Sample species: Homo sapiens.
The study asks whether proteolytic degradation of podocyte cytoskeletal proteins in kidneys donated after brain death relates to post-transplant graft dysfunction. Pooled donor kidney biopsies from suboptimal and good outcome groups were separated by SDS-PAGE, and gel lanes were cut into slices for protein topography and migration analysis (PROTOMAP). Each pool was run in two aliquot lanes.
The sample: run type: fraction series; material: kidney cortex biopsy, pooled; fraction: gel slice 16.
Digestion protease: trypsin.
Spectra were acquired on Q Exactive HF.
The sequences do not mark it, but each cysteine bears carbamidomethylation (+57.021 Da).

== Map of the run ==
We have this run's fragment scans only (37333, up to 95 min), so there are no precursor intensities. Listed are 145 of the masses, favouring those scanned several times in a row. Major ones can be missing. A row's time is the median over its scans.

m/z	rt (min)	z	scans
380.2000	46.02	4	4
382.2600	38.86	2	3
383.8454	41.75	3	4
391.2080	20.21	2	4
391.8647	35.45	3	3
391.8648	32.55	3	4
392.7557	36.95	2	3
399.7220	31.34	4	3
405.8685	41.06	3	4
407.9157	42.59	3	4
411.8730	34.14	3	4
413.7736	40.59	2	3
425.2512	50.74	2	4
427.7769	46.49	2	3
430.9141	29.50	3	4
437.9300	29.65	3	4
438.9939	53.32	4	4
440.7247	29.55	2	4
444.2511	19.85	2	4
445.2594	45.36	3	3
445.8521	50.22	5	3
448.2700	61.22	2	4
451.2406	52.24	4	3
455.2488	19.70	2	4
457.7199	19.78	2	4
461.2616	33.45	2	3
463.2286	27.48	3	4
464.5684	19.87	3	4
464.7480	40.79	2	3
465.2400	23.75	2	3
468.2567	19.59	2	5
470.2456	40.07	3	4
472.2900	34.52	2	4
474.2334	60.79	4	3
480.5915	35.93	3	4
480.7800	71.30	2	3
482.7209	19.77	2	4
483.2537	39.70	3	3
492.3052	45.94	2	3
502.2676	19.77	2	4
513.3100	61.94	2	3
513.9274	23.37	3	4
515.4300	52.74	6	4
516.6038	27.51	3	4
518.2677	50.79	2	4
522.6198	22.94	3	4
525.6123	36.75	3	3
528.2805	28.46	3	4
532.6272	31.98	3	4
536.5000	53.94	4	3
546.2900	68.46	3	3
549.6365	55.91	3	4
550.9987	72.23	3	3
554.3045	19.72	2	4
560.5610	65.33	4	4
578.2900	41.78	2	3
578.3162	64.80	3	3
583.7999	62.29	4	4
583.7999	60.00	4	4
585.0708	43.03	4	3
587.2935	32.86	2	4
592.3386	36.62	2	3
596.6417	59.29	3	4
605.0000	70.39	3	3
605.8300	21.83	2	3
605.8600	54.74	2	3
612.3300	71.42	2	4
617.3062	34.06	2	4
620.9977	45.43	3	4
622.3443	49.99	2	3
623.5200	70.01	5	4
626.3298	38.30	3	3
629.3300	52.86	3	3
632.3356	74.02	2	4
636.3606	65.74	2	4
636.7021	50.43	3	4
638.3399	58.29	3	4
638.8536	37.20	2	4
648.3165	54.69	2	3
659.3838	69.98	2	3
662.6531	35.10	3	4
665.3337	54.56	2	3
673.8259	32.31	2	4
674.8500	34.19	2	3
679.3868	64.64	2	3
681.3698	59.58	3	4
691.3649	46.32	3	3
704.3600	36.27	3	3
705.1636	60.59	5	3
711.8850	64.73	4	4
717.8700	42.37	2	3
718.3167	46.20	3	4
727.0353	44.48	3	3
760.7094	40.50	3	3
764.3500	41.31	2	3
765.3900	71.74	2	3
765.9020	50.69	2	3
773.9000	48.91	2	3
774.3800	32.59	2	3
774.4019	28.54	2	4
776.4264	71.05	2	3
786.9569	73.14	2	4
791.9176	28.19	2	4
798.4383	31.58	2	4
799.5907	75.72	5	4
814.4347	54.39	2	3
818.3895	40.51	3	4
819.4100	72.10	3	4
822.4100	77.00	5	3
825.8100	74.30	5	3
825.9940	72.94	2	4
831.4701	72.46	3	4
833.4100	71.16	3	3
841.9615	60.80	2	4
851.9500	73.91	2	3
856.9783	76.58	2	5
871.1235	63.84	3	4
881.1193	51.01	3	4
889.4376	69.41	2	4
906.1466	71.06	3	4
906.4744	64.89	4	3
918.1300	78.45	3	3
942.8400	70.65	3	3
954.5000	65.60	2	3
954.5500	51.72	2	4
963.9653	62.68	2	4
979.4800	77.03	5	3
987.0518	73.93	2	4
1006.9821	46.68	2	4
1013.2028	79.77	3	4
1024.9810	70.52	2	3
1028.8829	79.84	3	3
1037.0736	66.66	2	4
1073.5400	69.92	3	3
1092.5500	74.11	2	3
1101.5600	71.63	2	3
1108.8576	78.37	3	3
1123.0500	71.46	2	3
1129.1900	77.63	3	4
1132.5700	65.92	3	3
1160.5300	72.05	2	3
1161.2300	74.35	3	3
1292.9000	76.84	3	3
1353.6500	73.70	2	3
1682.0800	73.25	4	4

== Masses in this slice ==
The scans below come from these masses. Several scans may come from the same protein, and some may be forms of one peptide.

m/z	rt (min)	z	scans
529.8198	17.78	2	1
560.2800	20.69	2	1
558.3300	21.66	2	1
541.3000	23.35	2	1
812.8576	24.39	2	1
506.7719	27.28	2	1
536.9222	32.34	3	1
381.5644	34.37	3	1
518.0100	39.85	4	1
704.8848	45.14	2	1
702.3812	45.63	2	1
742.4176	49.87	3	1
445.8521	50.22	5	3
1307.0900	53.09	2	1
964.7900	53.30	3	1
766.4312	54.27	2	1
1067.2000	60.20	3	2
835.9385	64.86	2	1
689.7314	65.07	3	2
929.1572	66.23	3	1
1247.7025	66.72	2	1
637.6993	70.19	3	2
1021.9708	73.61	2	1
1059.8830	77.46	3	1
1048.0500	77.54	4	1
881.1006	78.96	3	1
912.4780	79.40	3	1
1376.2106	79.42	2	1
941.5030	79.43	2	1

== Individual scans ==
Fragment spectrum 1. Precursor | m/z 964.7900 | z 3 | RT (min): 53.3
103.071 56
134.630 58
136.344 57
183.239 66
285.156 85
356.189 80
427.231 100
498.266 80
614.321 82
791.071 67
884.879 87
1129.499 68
Candidate sequences:
  AAAAAAAAAGEAINPTYYDCHFAPEVGGR | 0.90
Protein: Homeobox protein Hox-D8 (HOXD8, P13378)
Ions assigned: 285.156 (b4+), 356.189 (b5+), 427.231 (b6+), 498.266 (b7+), 614.321 (y6+), 884.879 (y15++), 1129.499 (y10+)

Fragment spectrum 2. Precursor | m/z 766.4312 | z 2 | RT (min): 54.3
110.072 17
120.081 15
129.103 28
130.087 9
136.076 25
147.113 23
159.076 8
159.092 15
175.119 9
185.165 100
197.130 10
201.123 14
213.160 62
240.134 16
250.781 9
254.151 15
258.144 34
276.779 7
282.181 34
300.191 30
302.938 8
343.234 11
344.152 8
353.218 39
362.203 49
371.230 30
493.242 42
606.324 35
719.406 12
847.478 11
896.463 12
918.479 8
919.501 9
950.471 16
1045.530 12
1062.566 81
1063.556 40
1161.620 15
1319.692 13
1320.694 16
Candidate sequences:
  VLSAVGSAQLLMSQK | 0.99
Protein: Disks large-associated protein 4 (DLGAP4, Q9Y2H0)
Ions assigned: 129.103 (y1-H2O+), 130.087 (y1-NH3+), 147.113 (y1+), 159.076 (internal-SA), 185.165 (a2+), 201.123 (internal-LS), 213.160 (b2+), 258.144 (y2-NH3+), 282.181 (b3-H2O+), 300.191 (b3+), 343.234 (a4+), 353.218 (b4-H2O+), 362.203 (y3+), 371.230 (b4+), 493.242 (y4+), 606.324 (y5+), 719.406 (y6+), 847.478 (y7+), 1045.530 (y10-NH3+), 1062.566 (y10+), 1161.620 (y11+), 1319.692 (y13+), 1320.694 (y13+ isotope)

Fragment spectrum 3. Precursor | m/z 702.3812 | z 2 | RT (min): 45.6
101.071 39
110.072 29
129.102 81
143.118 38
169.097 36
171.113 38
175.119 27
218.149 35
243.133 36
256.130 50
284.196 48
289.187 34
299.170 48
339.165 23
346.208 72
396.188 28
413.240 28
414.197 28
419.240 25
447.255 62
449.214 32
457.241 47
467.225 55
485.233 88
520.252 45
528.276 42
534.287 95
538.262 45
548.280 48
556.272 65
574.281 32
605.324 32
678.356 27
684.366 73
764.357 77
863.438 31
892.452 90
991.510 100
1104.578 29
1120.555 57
Candidate sequences:
  GLIEVKTDEFPR | 0.99
Protein: Acetyl-CoA acetyltransferase, cytosolic (ACAT2, Q9BWD1)
Ions assigned: 143.118 (a2+), 171.113 (b2+), 175.119 (y1+), 284.196 (b3+), 413.240 (b4+), 419.240 (y3+), 548.280 (y4+), 764.357 (y6+), 892.452 (y7+), 991.510 (y8+), 1120.555 (y9+)

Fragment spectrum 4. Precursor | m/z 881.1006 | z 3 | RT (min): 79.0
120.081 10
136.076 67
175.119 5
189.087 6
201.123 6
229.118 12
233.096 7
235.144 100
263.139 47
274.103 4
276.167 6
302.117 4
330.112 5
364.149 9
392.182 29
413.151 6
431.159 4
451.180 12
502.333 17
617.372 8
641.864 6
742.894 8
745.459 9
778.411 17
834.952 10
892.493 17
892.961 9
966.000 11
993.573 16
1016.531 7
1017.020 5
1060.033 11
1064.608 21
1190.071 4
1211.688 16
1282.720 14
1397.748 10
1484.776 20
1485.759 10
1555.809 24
Candidate sequences:
  YVEMSTFDIASDAFATFKDLLTR | 0.99
Protein: Calcium-binding protein 39 (CAB39, Q9Y376)
Ions assigned: 120.081 (imm(F)), 136.076 (imm(Y)), 175.119 (y1+), 189.087 (internal-ST), 201.123 (internal-VE-CO), 229.118 (internal-VE), 235.144 (a2+), 263.139 (b2+), 274.103 (internal-ASD), 276.167 (y2+), 364.149 (internal-TFD), 392.182 (b3+), 451.180 (internal-STFD), 502.333 (y4+), 617.372 (y5+), 641.864 (y11++), 742.894 (y13++), 745.459 (y6+), 778.411 (y14++), 834.952 (y15++), 966.000 (y17++), 993.573 (y8+), 1016.531 (y18++), 1060.033 (y19++), 1064.608 (y9+), 1190.071 (y21++), 1211.688 (y10+), 1282.720 (y11+), 1397.748 (y12+), 1484.776 (y13+), 1555.809 (y14+)

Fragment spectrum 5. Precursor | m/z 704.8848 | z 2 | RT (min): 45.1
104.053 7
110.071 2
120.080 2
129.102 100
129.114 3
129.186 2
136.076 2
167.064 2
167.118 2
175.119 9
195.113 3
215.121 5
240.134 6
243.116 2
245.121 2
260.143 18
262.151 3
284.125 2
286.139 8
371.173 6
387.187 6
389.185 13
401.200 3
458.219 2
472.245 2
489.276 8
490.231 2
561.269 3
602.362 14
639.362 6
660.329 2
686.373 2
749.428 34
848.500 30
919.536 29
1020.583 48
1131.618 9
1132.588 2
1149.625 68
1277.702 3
Candidate sequences:
  MKETAVFINISR | 0.99
Protein: Glyoxylate reductase/hydroxypyruvate reductase (GRHPR, Q9UBQ7)
Ions assigned: 104.053 (imm(M)), 120.080 (imm(F)), 129.114 (imm(R)), 175.119 (y1+), 243.116 (b2-NH3+), 245.121 (y2-NH3+), 260.143 (b2+), 262.151 (y2+), 371.173 (b3-H2O+), 389.185 (b3+), 401.200 (internal-ETAV), 472.245 (y4-NH3+), 489.276 (y4+), 490.231 (b4+), 561.269 (b5+), 602.362 (y5+), 639.362 (y11++), 749.428 (y6+), 848.500 (y7+), 919.536 (y8+), 1020.583 (y9+), 1131.618 (y10-H2O+), 1132.588 (y10-NH3+), 1149.625 (y10+)

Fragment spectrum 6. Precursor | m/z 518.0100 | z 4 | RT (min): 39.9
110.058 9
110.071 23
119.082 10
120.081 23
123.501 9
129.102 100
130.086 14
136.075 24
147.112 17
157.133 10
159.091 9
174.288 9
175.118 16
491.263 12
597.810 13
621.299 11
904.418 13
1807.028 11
Candidate sequences: no peptide assigned

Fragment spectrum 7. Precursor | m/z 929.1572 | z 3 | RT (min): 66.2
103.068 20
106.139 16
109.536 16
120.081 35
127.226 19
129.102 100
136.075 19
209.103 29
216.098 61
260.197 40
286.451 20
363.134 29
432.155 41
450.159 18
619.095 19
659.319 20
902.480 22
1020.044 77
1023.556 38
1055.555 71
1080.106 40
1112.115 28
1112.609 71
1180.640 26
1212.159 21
Candidate sequences:
  NTM[Oxidation]SLLAANNLLAGLRGEPM[Oxidation]PSELKL | 0.90
Protein: Glyoxylate reductase/hydroxypyruvate reductase (GRHPR, Q9UBQ7)
Ions assigned: 216.098 (b2+), 260.197 (y2+), 363.134 (b3+), 432.155 (b4-H2O+), 450.159 (b4+), 659.319 (b6-NH3+), 1020.044 (y19++), 1055.555 (y20++), 1080.106 (y21-CH4SO++), 1112.115 (y21++), 1112.609 (y21++ isotope), 1212.159 (y23++)

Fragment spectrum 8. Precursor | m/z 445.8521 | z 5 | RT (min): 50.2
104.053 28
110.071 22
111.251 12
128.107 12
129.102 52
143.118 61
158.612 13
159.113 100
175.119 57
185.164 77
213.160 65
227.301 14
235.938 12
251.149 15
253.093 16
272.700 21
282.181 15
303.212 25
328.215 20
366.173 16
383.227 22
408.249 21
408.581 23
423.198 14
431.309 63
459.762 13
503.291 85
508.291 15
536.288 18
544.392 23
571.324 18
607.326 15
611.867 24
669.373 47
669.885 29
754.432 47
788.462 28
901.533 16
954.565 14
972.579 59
Candidate sequences:
  VISTMSVGIDHLALDEIKKR | 0.99
Protein: Glyoxylate reductase/hydroxypyruvate reductase (GRHPR, Q9UBQ7)
Ions assigned: 104.053 (imm(M)), 110.071 (imm(H)), 175.119 (y1+), 185.164 (a2+), 213.160 (b2+), 251.149 (internal-HL), 253.093 (internal-DH), 272.700 (y4++), 282.181 (b3-H2O+), 303.212 (y2+), 328.215 (y5-H2O++), 383.227 (b4-H2O+), 408.249 (y10+++), 408.581 (y10+++ isotope), 423.198 (internal-GIDH), 431.309 (y3+), 503.291 (y13+++), 544.392 (y4+), 611.867 (y10++), 669.373 (y11++), 754.432 (y13++), 788.462 (y6+), 954.565 (y8-H2O+), 972.579 (y8+)

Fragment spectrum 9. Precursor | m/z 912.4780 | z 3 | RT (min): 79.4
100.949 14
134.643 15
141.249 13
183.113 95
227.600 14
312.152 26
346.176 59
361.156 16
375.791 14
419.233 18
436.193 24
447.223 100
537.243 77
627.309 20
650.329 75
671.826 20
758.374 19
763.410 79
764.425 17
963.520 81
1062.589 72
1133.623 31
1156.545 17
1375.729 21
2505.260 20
Candidate sequences:
  [Delta:H(2)C(2)]-VGYTPDVLTDTTAELAVSLLLTTCR | 0.40
Protein: Glyoxylate reductase/hydroxypyruvate reductase (GRHPR, Q9UBQ7), if the peptide is right
Ions assigned: 183.113 (b2+), 312.152 (internal-PDV), 346.176 (b3+), 436.193 (y3+), 447.223 (b4+), 537.243 (y4+), 650.329 (y5+), 758.374 (b7+), 763.410 (y6+), 963.520 (y8+), 1062.589 (y9+), 1133.623 (y10+)

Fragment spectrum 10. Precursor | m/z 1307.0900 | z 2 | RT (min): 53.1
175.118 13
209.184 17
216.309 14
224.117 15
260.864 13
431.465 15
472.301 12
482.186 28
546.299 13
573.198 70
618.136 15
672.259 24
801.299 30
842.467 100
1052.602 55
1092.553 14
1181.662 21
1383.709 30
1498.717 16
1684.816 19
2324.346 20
Candidate sequences:
  [Delta:H(2)C(2)]-AADCEVEQWDSDEPIPAKELER | 0.90
Protein: Glyoxylate reductase/hydroxypyruvate reductase (GRHPR, Q9UBQ7)
Ions assigned: 175.118 (y1+), 546.299 (y4+), 573.198 (b5+), 672.259 (b6+), 801.299 (b7+), 842.467 (y7+), 1052.602 (y9+), 1181.662 (y10+), 1383.709 (y12+), 1498.717 (y13+), 1684.816 (y14+)

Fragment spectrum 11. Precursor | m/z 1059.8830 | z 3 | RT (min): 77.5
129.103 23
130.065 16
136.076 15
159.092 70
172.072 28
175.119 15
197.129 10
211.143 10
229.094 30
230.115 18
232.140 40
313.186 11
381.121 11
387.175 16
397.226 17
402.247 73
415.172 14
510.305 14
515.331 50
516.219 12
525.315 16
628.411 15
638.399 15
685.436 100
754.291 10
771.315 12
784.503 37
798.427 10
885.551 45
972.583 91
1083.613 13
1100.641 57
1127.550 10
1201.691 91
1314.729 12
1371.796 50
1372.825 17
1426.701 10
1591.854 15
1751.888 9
Candidate sequences:
  NGGWTSWKPLWLCGYGLTQSTVGIIGLGR | 0.99
Protein: Glyoxylate reductase/hydroxypyruvate reductase (GRHPR, Q9UBQ7)
Ions assigned: 136.076 (imm(Y)), 159.092 (imm(W)), 172.072 (b2+), 175.119 (y1+), 211.143 (internal-PL), 229.094 (b3+), 230.115 (internal-TQ), 232.140 (y2+), 381.121 (internal-CGY), 387.175 (a4+), 397.226 (internal-PLW), 402.247 (y4+), 415.172 (b4+), 510.305 (internal-PLWL), 515.331 (y5+), 516.219 (b5+), 525.315 (internal-WKPL), 628.411 (y6+), 685.436 (y7+), 771.315 (b7-H2O+), 784.503 (y8+), 885.551 (y9+), 972.583 (y10+), 1083.613 (y11-NH3+), 1100.641 (y11+), 1201.691 (y12+), 1371.796 (y14+)

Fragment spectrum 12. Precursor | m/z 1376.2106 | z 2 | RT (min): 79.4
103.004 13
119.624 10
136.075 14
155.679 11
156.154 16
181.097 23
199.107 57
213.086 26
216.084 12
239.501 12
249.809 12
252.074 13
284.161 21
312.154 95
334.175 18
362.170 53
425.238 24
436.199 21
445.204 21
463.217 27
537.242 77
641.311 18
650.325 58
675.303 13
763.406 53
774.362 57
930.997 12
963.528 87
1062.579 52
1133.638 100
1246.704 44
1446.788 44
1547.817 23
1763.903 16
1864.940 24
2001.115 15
Candidate sequences:
  [Acetyl]-VGYTPDVLTDTTAELAVSLLLTTCR | 0.90
Protein: Glyoxylate reductase/hydroxypyruvate reductase (GRHPR, Q9UBQ7)
Ions assigned: 136.075 (imm(Y)), 181.097 (b2-H2O+), 199.107 (b2+), 213.086 (internal-PD), 312.154 (internal-PDV), 334.175 (a3+), 362.170 (b3+), 425.238 (internal-PDVL), 436.199 (y3+), 445.204 (b4-H2O+), 463.217 (b4+), 537.242 (y4+), 641.311 (internal-PDVLTD), 650.325 (y5+), 675.303 (b6+), 763.406 (y6+), 774.362 (b7+), 963.528 (y8+), 1062.579 (y9+), 1133.638 (y10+), 1246.704 (y11+), 1446.788 (y13+), 1547.817 (y14+), 1763.903 (y16+), 1864.940 (y17+)

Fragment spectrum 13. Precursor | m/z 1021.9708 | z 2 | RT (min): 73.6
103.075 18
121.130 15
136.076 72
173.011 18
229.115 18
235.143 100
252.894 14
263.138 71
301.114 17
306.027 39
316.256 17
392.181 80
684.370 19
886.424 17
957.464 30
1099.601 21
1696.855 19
Against scan 4, this peptide measures about 598.35 Da lighter. Recurring here: that scan's b2+ and b3+. Shifted by that mass: that scan's y11+ to 684.370 (y6+ here), y13+ to 886.424 (y8+ here), y14+ to 957.464 (y9+ here).
Candidate sequences:
  YVEMSTFDIASDAFATFK | 0.90
Protein: Calcium-binding protein 39 (CAB39, Q9Y376)
Ions assigned: 136.076 (imm(Y)), 229.115 (internal-VE), 235.143 (a2+), 263.138 (b2+), 392.181 (b3+), 684.370 (y6+), 886.424 (y8+), 957.464 (y9+)

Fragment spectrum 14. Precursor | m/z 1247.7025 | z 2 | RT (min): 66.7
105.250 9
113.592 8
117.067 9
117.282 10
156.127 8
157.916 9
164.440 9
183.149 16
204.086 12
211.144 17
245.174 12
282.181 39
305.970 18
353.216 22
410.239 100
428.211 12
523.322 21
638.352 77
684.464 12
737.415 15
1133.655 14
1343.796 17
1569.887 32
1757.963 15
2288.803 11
Candidate sequences:
  [Delta:H(2)C(2)]-IAAAGLDVTSPEPLPTNHPLLTLK | 0.40
Protein: Glyoxylate reductase/hydroxypyruvate reductase (GRHPR, Q9UBQ7), if the peptide is right
Ions assigned: 183.149 (a2+), 211.144 (b2+), 282.181 (b3+), 353.216 (b4+), 410.239 (b5+), 523.322 (b6+), 638.352 (b7+), 684.464 (y6+), 737.415 (b8+), 1133.655 (y10+), 1343.796 (y12+), 1569.887 (y14+), 1757.963 (y16+)

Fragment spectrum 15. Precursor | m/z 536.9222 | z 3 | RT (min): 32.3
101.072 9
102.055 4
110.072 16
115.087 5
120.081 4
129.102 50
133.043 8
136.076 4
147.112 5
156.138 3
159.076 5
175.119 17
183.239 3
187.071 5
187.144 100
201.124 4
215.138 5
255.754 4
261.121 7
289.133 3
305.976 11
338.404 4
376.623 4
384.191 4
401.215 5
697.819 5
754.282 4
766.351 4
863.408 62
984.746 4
Candidate sequences:
  TIDAGCKPYMAPER | 0.90
Protein: Dual specificity mitogen-activated protein kinase kinase 6 (MAP2K6, P52564)
Ions assigned: 102.055 (imm(E)), 133.043 (imm(C(cam))), 136.076 (imm(Y)), 159.076 (internal-DA-CO), 175.119 (y1+), 187.071 (internal-DA), 187.144 (a2+), 215.138 (b2+), 289.133 (internal-CK), 384.191 (y3-NH3+), 401.215 (y3+), 697.819 (y12++), 766.351 (y6+), 863.408 (y7+)

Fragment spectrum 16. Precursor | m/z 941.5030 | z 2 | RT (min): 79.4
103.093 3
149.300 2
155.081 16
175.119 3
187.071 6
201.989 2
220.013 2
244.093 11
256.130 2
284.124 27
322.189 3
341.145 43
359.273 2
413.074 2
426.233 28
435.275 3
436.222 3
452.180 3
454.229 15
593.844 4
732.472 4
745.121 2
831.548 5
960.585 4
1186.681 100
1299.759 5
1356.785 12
Candidate sequences:
  [Acetyl]-AEPGEGLPEEVLALIFR | 0.99
Protein: F-box/LRR-repeat protein 8 (FBXL8, Q96CD0)
Ions assigned: 155.081 (internal-PG), 175.119 (y1+), 187.071 (internal-GE), 244.093 (internal-GEG), 284.124 (internal-EPG), 322.189 (y2+), 341.145 (internal-PGEG), 435.275 (y3+), 454.229 (internal-PGEGL), 593.844 (y10++), 732.472 (y6+), 831.548 (y7+), 960.585 (y8+), 1186.681 (y10+), 1299.759 (y11+), 1356.785 (y12+)

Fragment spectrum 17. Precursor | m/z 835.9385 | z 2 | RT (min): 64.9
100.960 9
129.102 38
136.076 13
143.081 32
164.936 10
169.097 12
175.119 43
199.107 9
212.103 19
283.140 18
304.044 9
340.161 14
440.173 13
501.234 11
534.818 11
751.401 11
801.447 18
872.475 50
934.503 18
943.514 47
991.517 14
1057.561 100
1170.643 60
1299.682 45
Candidate sequences:
  AAASAELNAALEELAAR | 0.99
Protein: F-box/LRR-repeat protein 8 (FBXL8, Q96CD0)
Ions assigned: 143.081 (b2+), 175.119 (y1+), 283.140 (b4-H2O+), 501.234 (b6+), 801.447 (y7+), 872.475 (y8+), 943.514 (y9+), 1057.561 (y10+), 1170.643 (y11+), 1299.682 (y12+)

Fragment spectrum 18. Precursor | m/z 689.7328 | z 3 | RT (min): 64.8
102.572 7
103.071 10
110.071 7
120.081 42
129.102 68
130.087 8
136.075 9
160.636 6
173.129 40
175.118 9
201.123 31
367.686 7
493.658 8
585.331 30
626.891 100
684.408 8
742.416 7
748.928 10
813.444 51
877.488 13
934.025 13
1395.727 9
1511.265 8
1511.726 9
Candidate sequences:
  SLLKEEDPAVLISEVLRR | 0.90
Protein: Mitochondrial fission regulator 1-like (MTFR1L, Q9H019)
Ions assigned: 173.129 (a2+), 175.118 (y1+), 201.123 (b2+), 585.331 (y15+++), 626.891 (y11++), 684.408 (y12++), 742.416 (y6-NH3+), 748.928 (y13++), 813.444 (y14++), 877.488 (y15++), 934.025 (y16++)

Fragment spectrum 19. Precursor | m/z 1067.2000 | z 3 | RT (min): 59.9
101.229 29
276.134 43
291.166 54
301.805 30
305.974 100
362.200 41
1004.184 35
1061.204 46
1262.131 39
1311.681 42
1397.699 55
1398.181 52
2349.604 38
Candidate sequences:
  M[Oxidation]KETAVFINISRGDVVNQDDLYQALASGK selected as M+1 | 0.55
Protein: Glyoxylate reductase/hydroxypyruvate reductase (GRHPR, Q9UBQ7), if the peptide is right
Ions assigned: 276.134 (b2+), 291.166 (y3+), 362.200 (y4+), 1061.204 (precursor-NH3+++), 1262.131 (y23++), 1311.681 (y24++), 1397.699 (y26++)

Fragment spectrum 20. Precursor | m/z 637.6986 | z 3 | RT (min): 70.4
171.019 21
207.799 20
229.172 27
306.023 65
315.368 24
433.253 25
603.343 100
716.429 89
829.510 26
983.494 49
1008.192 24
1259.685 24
Candidate sequences:
  SLLKEEDPAVLISEVLR | 0.90
Protein: Mitochondrial fission regulator 1-like (MTFR1L, Q9H019)
Ions assigned: 603.343 (y5+), 716.429 (y6+), 829.510 (y7+), 983.494 (b9+)

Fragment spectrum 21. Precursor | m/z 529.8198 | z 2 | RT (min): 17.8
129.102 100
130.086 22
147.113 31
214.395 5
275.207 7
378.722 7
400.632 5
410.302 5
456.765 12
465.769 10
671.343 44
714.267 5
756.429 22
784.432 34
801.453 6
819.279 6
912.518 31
Candidate sequences:
  KNIEWLKK | 0.80
Protein: Secretogranin-3 (SCG3, Q8WXD2), if the peptide is right
Ions assigned: 129.102 (y1-H2O+), 130.086 (y1-NH3+), 147.113 (y1+), 275.207 (y2+), 456.765 (b7++), 465.769 (y7++), 671.343 (b5+), 756.429 (a6+), 784.432 (b6+), 912.518 (b7+)

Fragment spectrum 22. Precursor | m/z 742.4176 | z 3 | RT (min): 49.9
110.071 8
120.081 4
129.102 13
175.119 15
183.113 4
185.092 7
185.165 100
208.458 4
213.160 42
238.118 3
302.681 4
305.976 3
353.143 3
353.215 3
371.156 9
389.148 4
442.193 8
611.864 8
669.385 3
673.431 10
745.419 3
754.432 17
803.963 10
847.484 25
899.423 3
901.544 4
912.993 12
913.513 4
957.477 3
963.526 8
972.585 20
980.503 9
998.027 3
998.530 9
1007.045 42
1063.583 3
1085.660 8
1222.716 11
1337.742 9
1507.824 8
The same neutral mass as scan 8, at another charge and at about the same time. Recurring here: scan 8's b2+, y1+, y8+, y10++, y11++ and y13++.
Candidate sequences:
  VISTMSVGIDHLALDEIKKR | 0.99
Protein: Glyoxylate reductase/hydroxypyruvate reductase (GRHPR, Q9UBQ7)
Ions assigned: 110.071 (imm(H)), 175.119 (y1+), 185.165 (a2+), 213.160 (b2+), 611.864 (y10++), 669.385 (y11++), 673.431 (y5+), 745.419 (y13-H2O++), 754.432 (y13++), 803.963 (y14++), 847.484 (y15++), 901.544 (y7+), 912.993 (y16++), 963.526 (y17++), 972.585 (y8+), 998.027 (y18-H2O++), 998.530 (y18-NH3++), 1007.045 (y18++), 1063.583 (y19++), 1085.660 (y9+), 1222.716 (y10+), 1337.742 (y11+)

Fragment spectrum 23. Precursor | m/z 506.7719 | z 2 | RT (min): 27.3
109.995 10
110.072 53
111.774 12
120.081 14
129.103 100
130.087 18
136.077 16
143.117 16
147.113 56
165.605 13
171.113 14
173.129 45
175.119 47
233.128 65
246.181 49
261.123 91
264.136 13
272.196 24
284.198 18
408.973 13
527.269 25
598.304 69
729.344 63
Candidate sequences:
  GLLMAHSQR | 0.99
Protein: Isoform 3 of Probable thioesterase PNKD (PNKD, Q8N490-3)
Ions assigned: 110.072 (imm(H)), 143.117 (a2+), 171.113 (b2+), 175.119 (y1+), 264.136 (y4++), 284.198 (b3+), 527.269 (y4+), 598.304 (y5+), 729.344 (y6+)

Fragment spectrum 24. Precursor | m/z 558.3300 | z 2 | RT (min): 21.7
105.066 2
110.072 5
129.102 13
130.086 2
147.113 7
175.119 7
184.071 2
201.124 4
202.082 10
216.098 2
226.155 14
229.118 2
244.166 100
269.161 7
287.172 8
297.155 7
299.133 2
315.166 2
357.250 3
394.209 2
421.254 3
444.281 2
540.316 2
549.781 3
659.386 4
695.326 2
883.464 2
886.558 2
Candidate sequences:
  KASRSVGSVPK | 0.60
Protein: Cytospin-A (SPECC1L, Q69YQ0), if the peptide is right
Ions assigned: 129.102 (y1-H2O+), 130.086 (y1-NH3+), 147.113 (y1+), 226.155 (y2-H2O+), 244.166 (y2+), 269.161 (b3-H2O+), 287.172 (b3+)

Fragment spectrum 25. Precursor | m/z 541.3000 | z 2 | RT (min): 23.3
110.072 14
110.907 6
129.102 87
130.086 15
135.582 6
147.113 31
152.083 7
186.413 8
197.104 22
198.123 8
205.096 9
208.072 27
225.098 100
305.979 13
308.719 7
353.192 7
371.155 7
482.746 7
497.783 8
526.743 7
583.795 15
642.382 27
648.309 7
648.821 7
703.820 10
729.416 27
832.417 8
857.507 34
Candidate sequences:
  SHKSPADIVK | 0.90
Protein: Calcium-binding protein 39 (CAB39, Q9Y376)
Ions assigned: 110.072 (imm(H)), 129.102 (y1-H2O+), 130.086 (y1-NH3+), 147.113 (y1+), 197.104 (a2+), 225.098 (b2+), 353.192 (b3+), 371.155 (internal-SPAD), 497.783 (y9++), 642.382 (y6+), 729.416 (y7+), 857.507 (y8+)

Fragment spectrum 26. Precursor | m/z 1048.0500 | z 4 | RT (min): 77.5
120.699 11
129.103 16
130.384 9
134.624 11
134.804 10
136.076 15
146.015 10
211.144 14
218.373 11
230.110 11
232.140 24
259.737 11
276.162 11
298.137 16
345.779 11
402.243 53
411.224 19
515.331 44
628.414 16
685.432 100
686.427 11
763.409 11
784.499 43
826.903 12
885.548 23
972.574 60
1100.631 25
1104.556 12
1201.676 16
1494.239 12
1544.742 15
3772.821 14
Candidate sequences:
  LPEAIEEVKN[Deamidated]GGWTSWKPLWLCGYGLTQSTVGIIGLGR selected as M+2 | 0.65
  LPEAIEEVKNGGWTSWKPLWLCGYGLTQSTVGIIGLGR selected as M+3 | 0.25
Protein: Glyoxylate reductase/hydroxypyruvate reductase (GRHPR, Q9UBQ7)
Ions assigned for the leading candidate: 136.076 (imm(Y)), 211.144 (b2+), 230.110 (internal-TQ), 232.140 (y2+), 298.137 (internal-PEA), 402.243 (y4+), 411.224 (b4+), 515.331 (y5+), 628.414 (y6+), 685.432 (y7+), 784.499 (y8+), 885.548 (y9+), 972.574 (y10+), 1100.631 (y11+), 1201.676 (y12+)

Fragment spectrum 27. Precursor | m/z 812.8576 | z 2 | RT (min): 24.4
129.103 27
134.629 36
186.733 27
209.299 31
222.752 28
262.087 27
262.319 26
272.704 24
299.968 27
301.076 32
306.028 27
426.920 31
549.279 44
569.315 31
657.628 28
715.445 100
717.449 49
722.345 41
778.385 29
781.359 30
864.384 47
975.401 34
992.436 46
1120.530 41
Candidate sequences:
  M[Oxidation]NNEKQAEDCITR | 0.90
Protein: Glutathione S-transferase LANCL1 (LANCL1, O43813)
Ions assigned: 262.087 (b2+), 549.279 (y4+), 864.384 (y7+), 975.401 (y8-NH3+), 992.436 (y8+), 1120.530 (y9+)

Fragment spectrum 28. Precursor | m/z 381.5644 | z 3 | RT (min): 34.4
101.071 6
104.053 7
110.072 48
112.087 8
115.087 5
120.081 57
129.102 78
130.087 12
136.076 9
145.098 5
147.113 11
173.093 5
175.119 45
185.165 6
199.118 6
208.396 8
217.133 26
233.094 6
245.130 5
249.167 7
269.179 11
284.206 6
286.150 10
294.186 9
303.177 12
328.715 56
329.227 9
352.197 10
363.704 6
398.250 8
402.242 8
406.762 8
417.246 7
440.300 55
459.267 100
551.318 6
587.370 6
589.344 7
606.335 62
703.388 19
Candidate sequences:
  [Acetyl]-RLKPFGVQR | 0.85
Protein: Glyoxylate reductase/hydroxypyruvate reductase (GRHPR, Q9UBQ7)
Ions assigned: 101.071 (imm(Q)), 112.087 (imm(R-NH3)), 120.081 (imm(F)), 175.119 (y1+), 199.118 (b1+), 217.133 (internal-PF-CO), 245.130 (internal-PF), 269.179 (b4++), 284.206 (a2+), 286.150 (y2-NH3+), 303.177 (y2+), 352.197 (y6++), 402.242 (y3+), 440.300 (b3+), 459.267 (y4+), 606.335 (y5+), 703.388 (y6+)

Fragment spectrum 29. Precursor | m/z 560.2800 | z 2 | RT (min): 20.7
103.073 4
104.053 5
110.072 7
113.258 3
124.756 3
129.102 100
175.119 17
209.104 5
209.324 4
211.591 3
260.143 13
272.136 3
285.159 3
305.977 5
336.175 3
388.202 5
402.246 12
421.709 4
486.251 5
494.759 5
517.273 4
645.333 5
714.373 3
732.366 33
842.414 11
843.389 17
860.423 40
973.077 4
Candidate sequences:
  MKQSQDLNR | 0.99
Protein: Mitochondrial fission regulator 1-like (MTFR1L, Q9H019)
Ions assigned: 104.053 (imm(M)), 175.119 (y1+), 260.143 (b2+), 272.136 (y2-NH3+), 388.202 (b3+), 402.246 (y3+), 421.709 (y7-H2O++), 486.251 (y8-NH3++), 494.759 (y8++), 517.273 (y4+), 645.333 (y5+), 732.366 (y6+), 842.414 (y7-H2O+), 843.389 (y7-NH3+), 860.423 (y7+)

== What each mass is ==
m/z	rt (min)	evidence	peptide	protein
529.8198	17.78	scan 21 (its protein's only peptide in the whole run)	KNIEWLKK (uncertain)	SCG3, if the peptide is right (rests on one peptide)
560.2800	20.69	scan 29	MKQSQDLNR	MTFR1L
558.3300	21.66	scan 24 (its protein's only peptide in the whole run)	KASRSVGSVPK (uncertain)	SPECC1L, if the peptide is right (rests on one peptide)
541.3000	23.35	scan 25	SHKSPADIVK	CAB39
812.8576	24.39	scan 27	M[Oxidation]NNEKQAEDCITR	LANCL1
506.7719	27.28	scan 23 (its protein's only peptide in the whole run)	GLLMAHSQR	PNKD (rests on one peptide)
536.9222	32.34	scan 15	TIDAGCKPYMAPER	MAP2K6
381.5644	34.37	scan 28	[Acetyl]-RLKPFGVQR	GRHPR
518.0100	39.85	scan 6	unlabelled	-
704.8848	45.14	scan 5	MKETAVFINISR	GRHPR
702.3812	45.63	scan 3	GLIEVKTDEFPR	ACAT2
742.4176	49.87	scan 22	VISTMSVGIDHLALDEIKKR	GRHPR
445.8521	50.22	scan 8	VISTMSVGIDHLALDEIKKR	GRHPR
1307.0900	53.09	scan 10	[Delta:H(2)C(2)]-AADCEVEQWDSDEPIPAKELER	GRHPR
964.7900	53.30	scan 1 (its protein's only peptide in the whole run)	AAAAAAAAAGEAINPTYYDCHFAPEVGGR	HOXD8 (rests on one peptide)
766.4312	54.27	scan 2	VLSAVGSAQLLMSQK	DLGAP4
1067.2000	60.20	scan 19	M[Oxidation]KETAVFINISRGDVVNQDDLYQALASGK selected as M+1 (uncertain)	GRHPR, if the peptide is right
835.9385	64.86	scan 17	AAASAELNAALEELAAR	FBXL8
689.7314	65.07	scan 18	SLLKEEDPAVLISEVLRR	MTFR1L
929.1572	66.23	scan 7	NTM[Oxidation]SLLAANNLLAGLRGEPM[Oxidation]PSELKL	GRHPR
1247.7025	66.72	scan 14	[Delta:H(2)C(2)]-IAAAGLDVTSPEPLPTNHPLLTLK (only a guess)	GRHPR, if the peptide is right
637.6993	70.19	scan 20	SLLKEEDPAVLISEVLR	MTFR1L
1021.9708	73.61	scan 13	YVEMSTFDIASDAFATFK	CAB39
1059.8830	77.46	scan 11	NGGWTSWKPLWLCGYGLTQSTVGIIGLGR	GRHPR
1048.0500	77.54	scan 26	LPEAIEEVKN[Deamidated]GGWTSWKPLWLCGYGLTQSTVGIIGLGR selected as M+2 (uncertain)	GRHPR
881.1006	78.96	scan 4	YVEMSTFDIASDAFATFKDLLTR	CAB39
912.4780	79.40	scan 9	[Delta:H(2)C(2)]-VGYTPDVLTDTTAELAVSLLLTTCR (only a guess)	GRHPR, if the peptide is right
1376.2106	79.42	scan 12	[Acetyl]-VGYTPDVLTDTTAELAVSLLLTTCR	GRHPR
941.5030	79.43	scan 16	[Acetyl]-AEPGEGLPEEVLALIFR	FBXL8

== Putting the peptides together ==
- Scans 4, 13 and 25: 3 peptides of Calcium-binding protein 39 (CAB39, Q9Y376). These scans cover residues 8-17 and 172-194 of its 341 residues.
- Scans 5, 7, 8, 10, 11, 12, 22, 26 and 28: 8 peptides of Glyoxylate reductase/hydroxypyruvate reductase (GRHPR, Q9UBQ7). These scans cover residues 26-47, 77-96, 100-124, 126-163, 171-179, 234-245 and 303-328 of its 328 residues. Scans 9, 14 and 19 may belong here too.
- Scans 16 and 17: 2 peptides of F-box/LRR-repeat protein 8 (FBXL8, Q96CD0). These scans cover residues 2-18 and 310-326 of its 374 residues.
- Scans 18, 20 and 29: 3 peptides of Mitochondrial fission regulator 1-like (MTFR1L, Q9H019). These scans cover residues 252-278 of its 292 residues.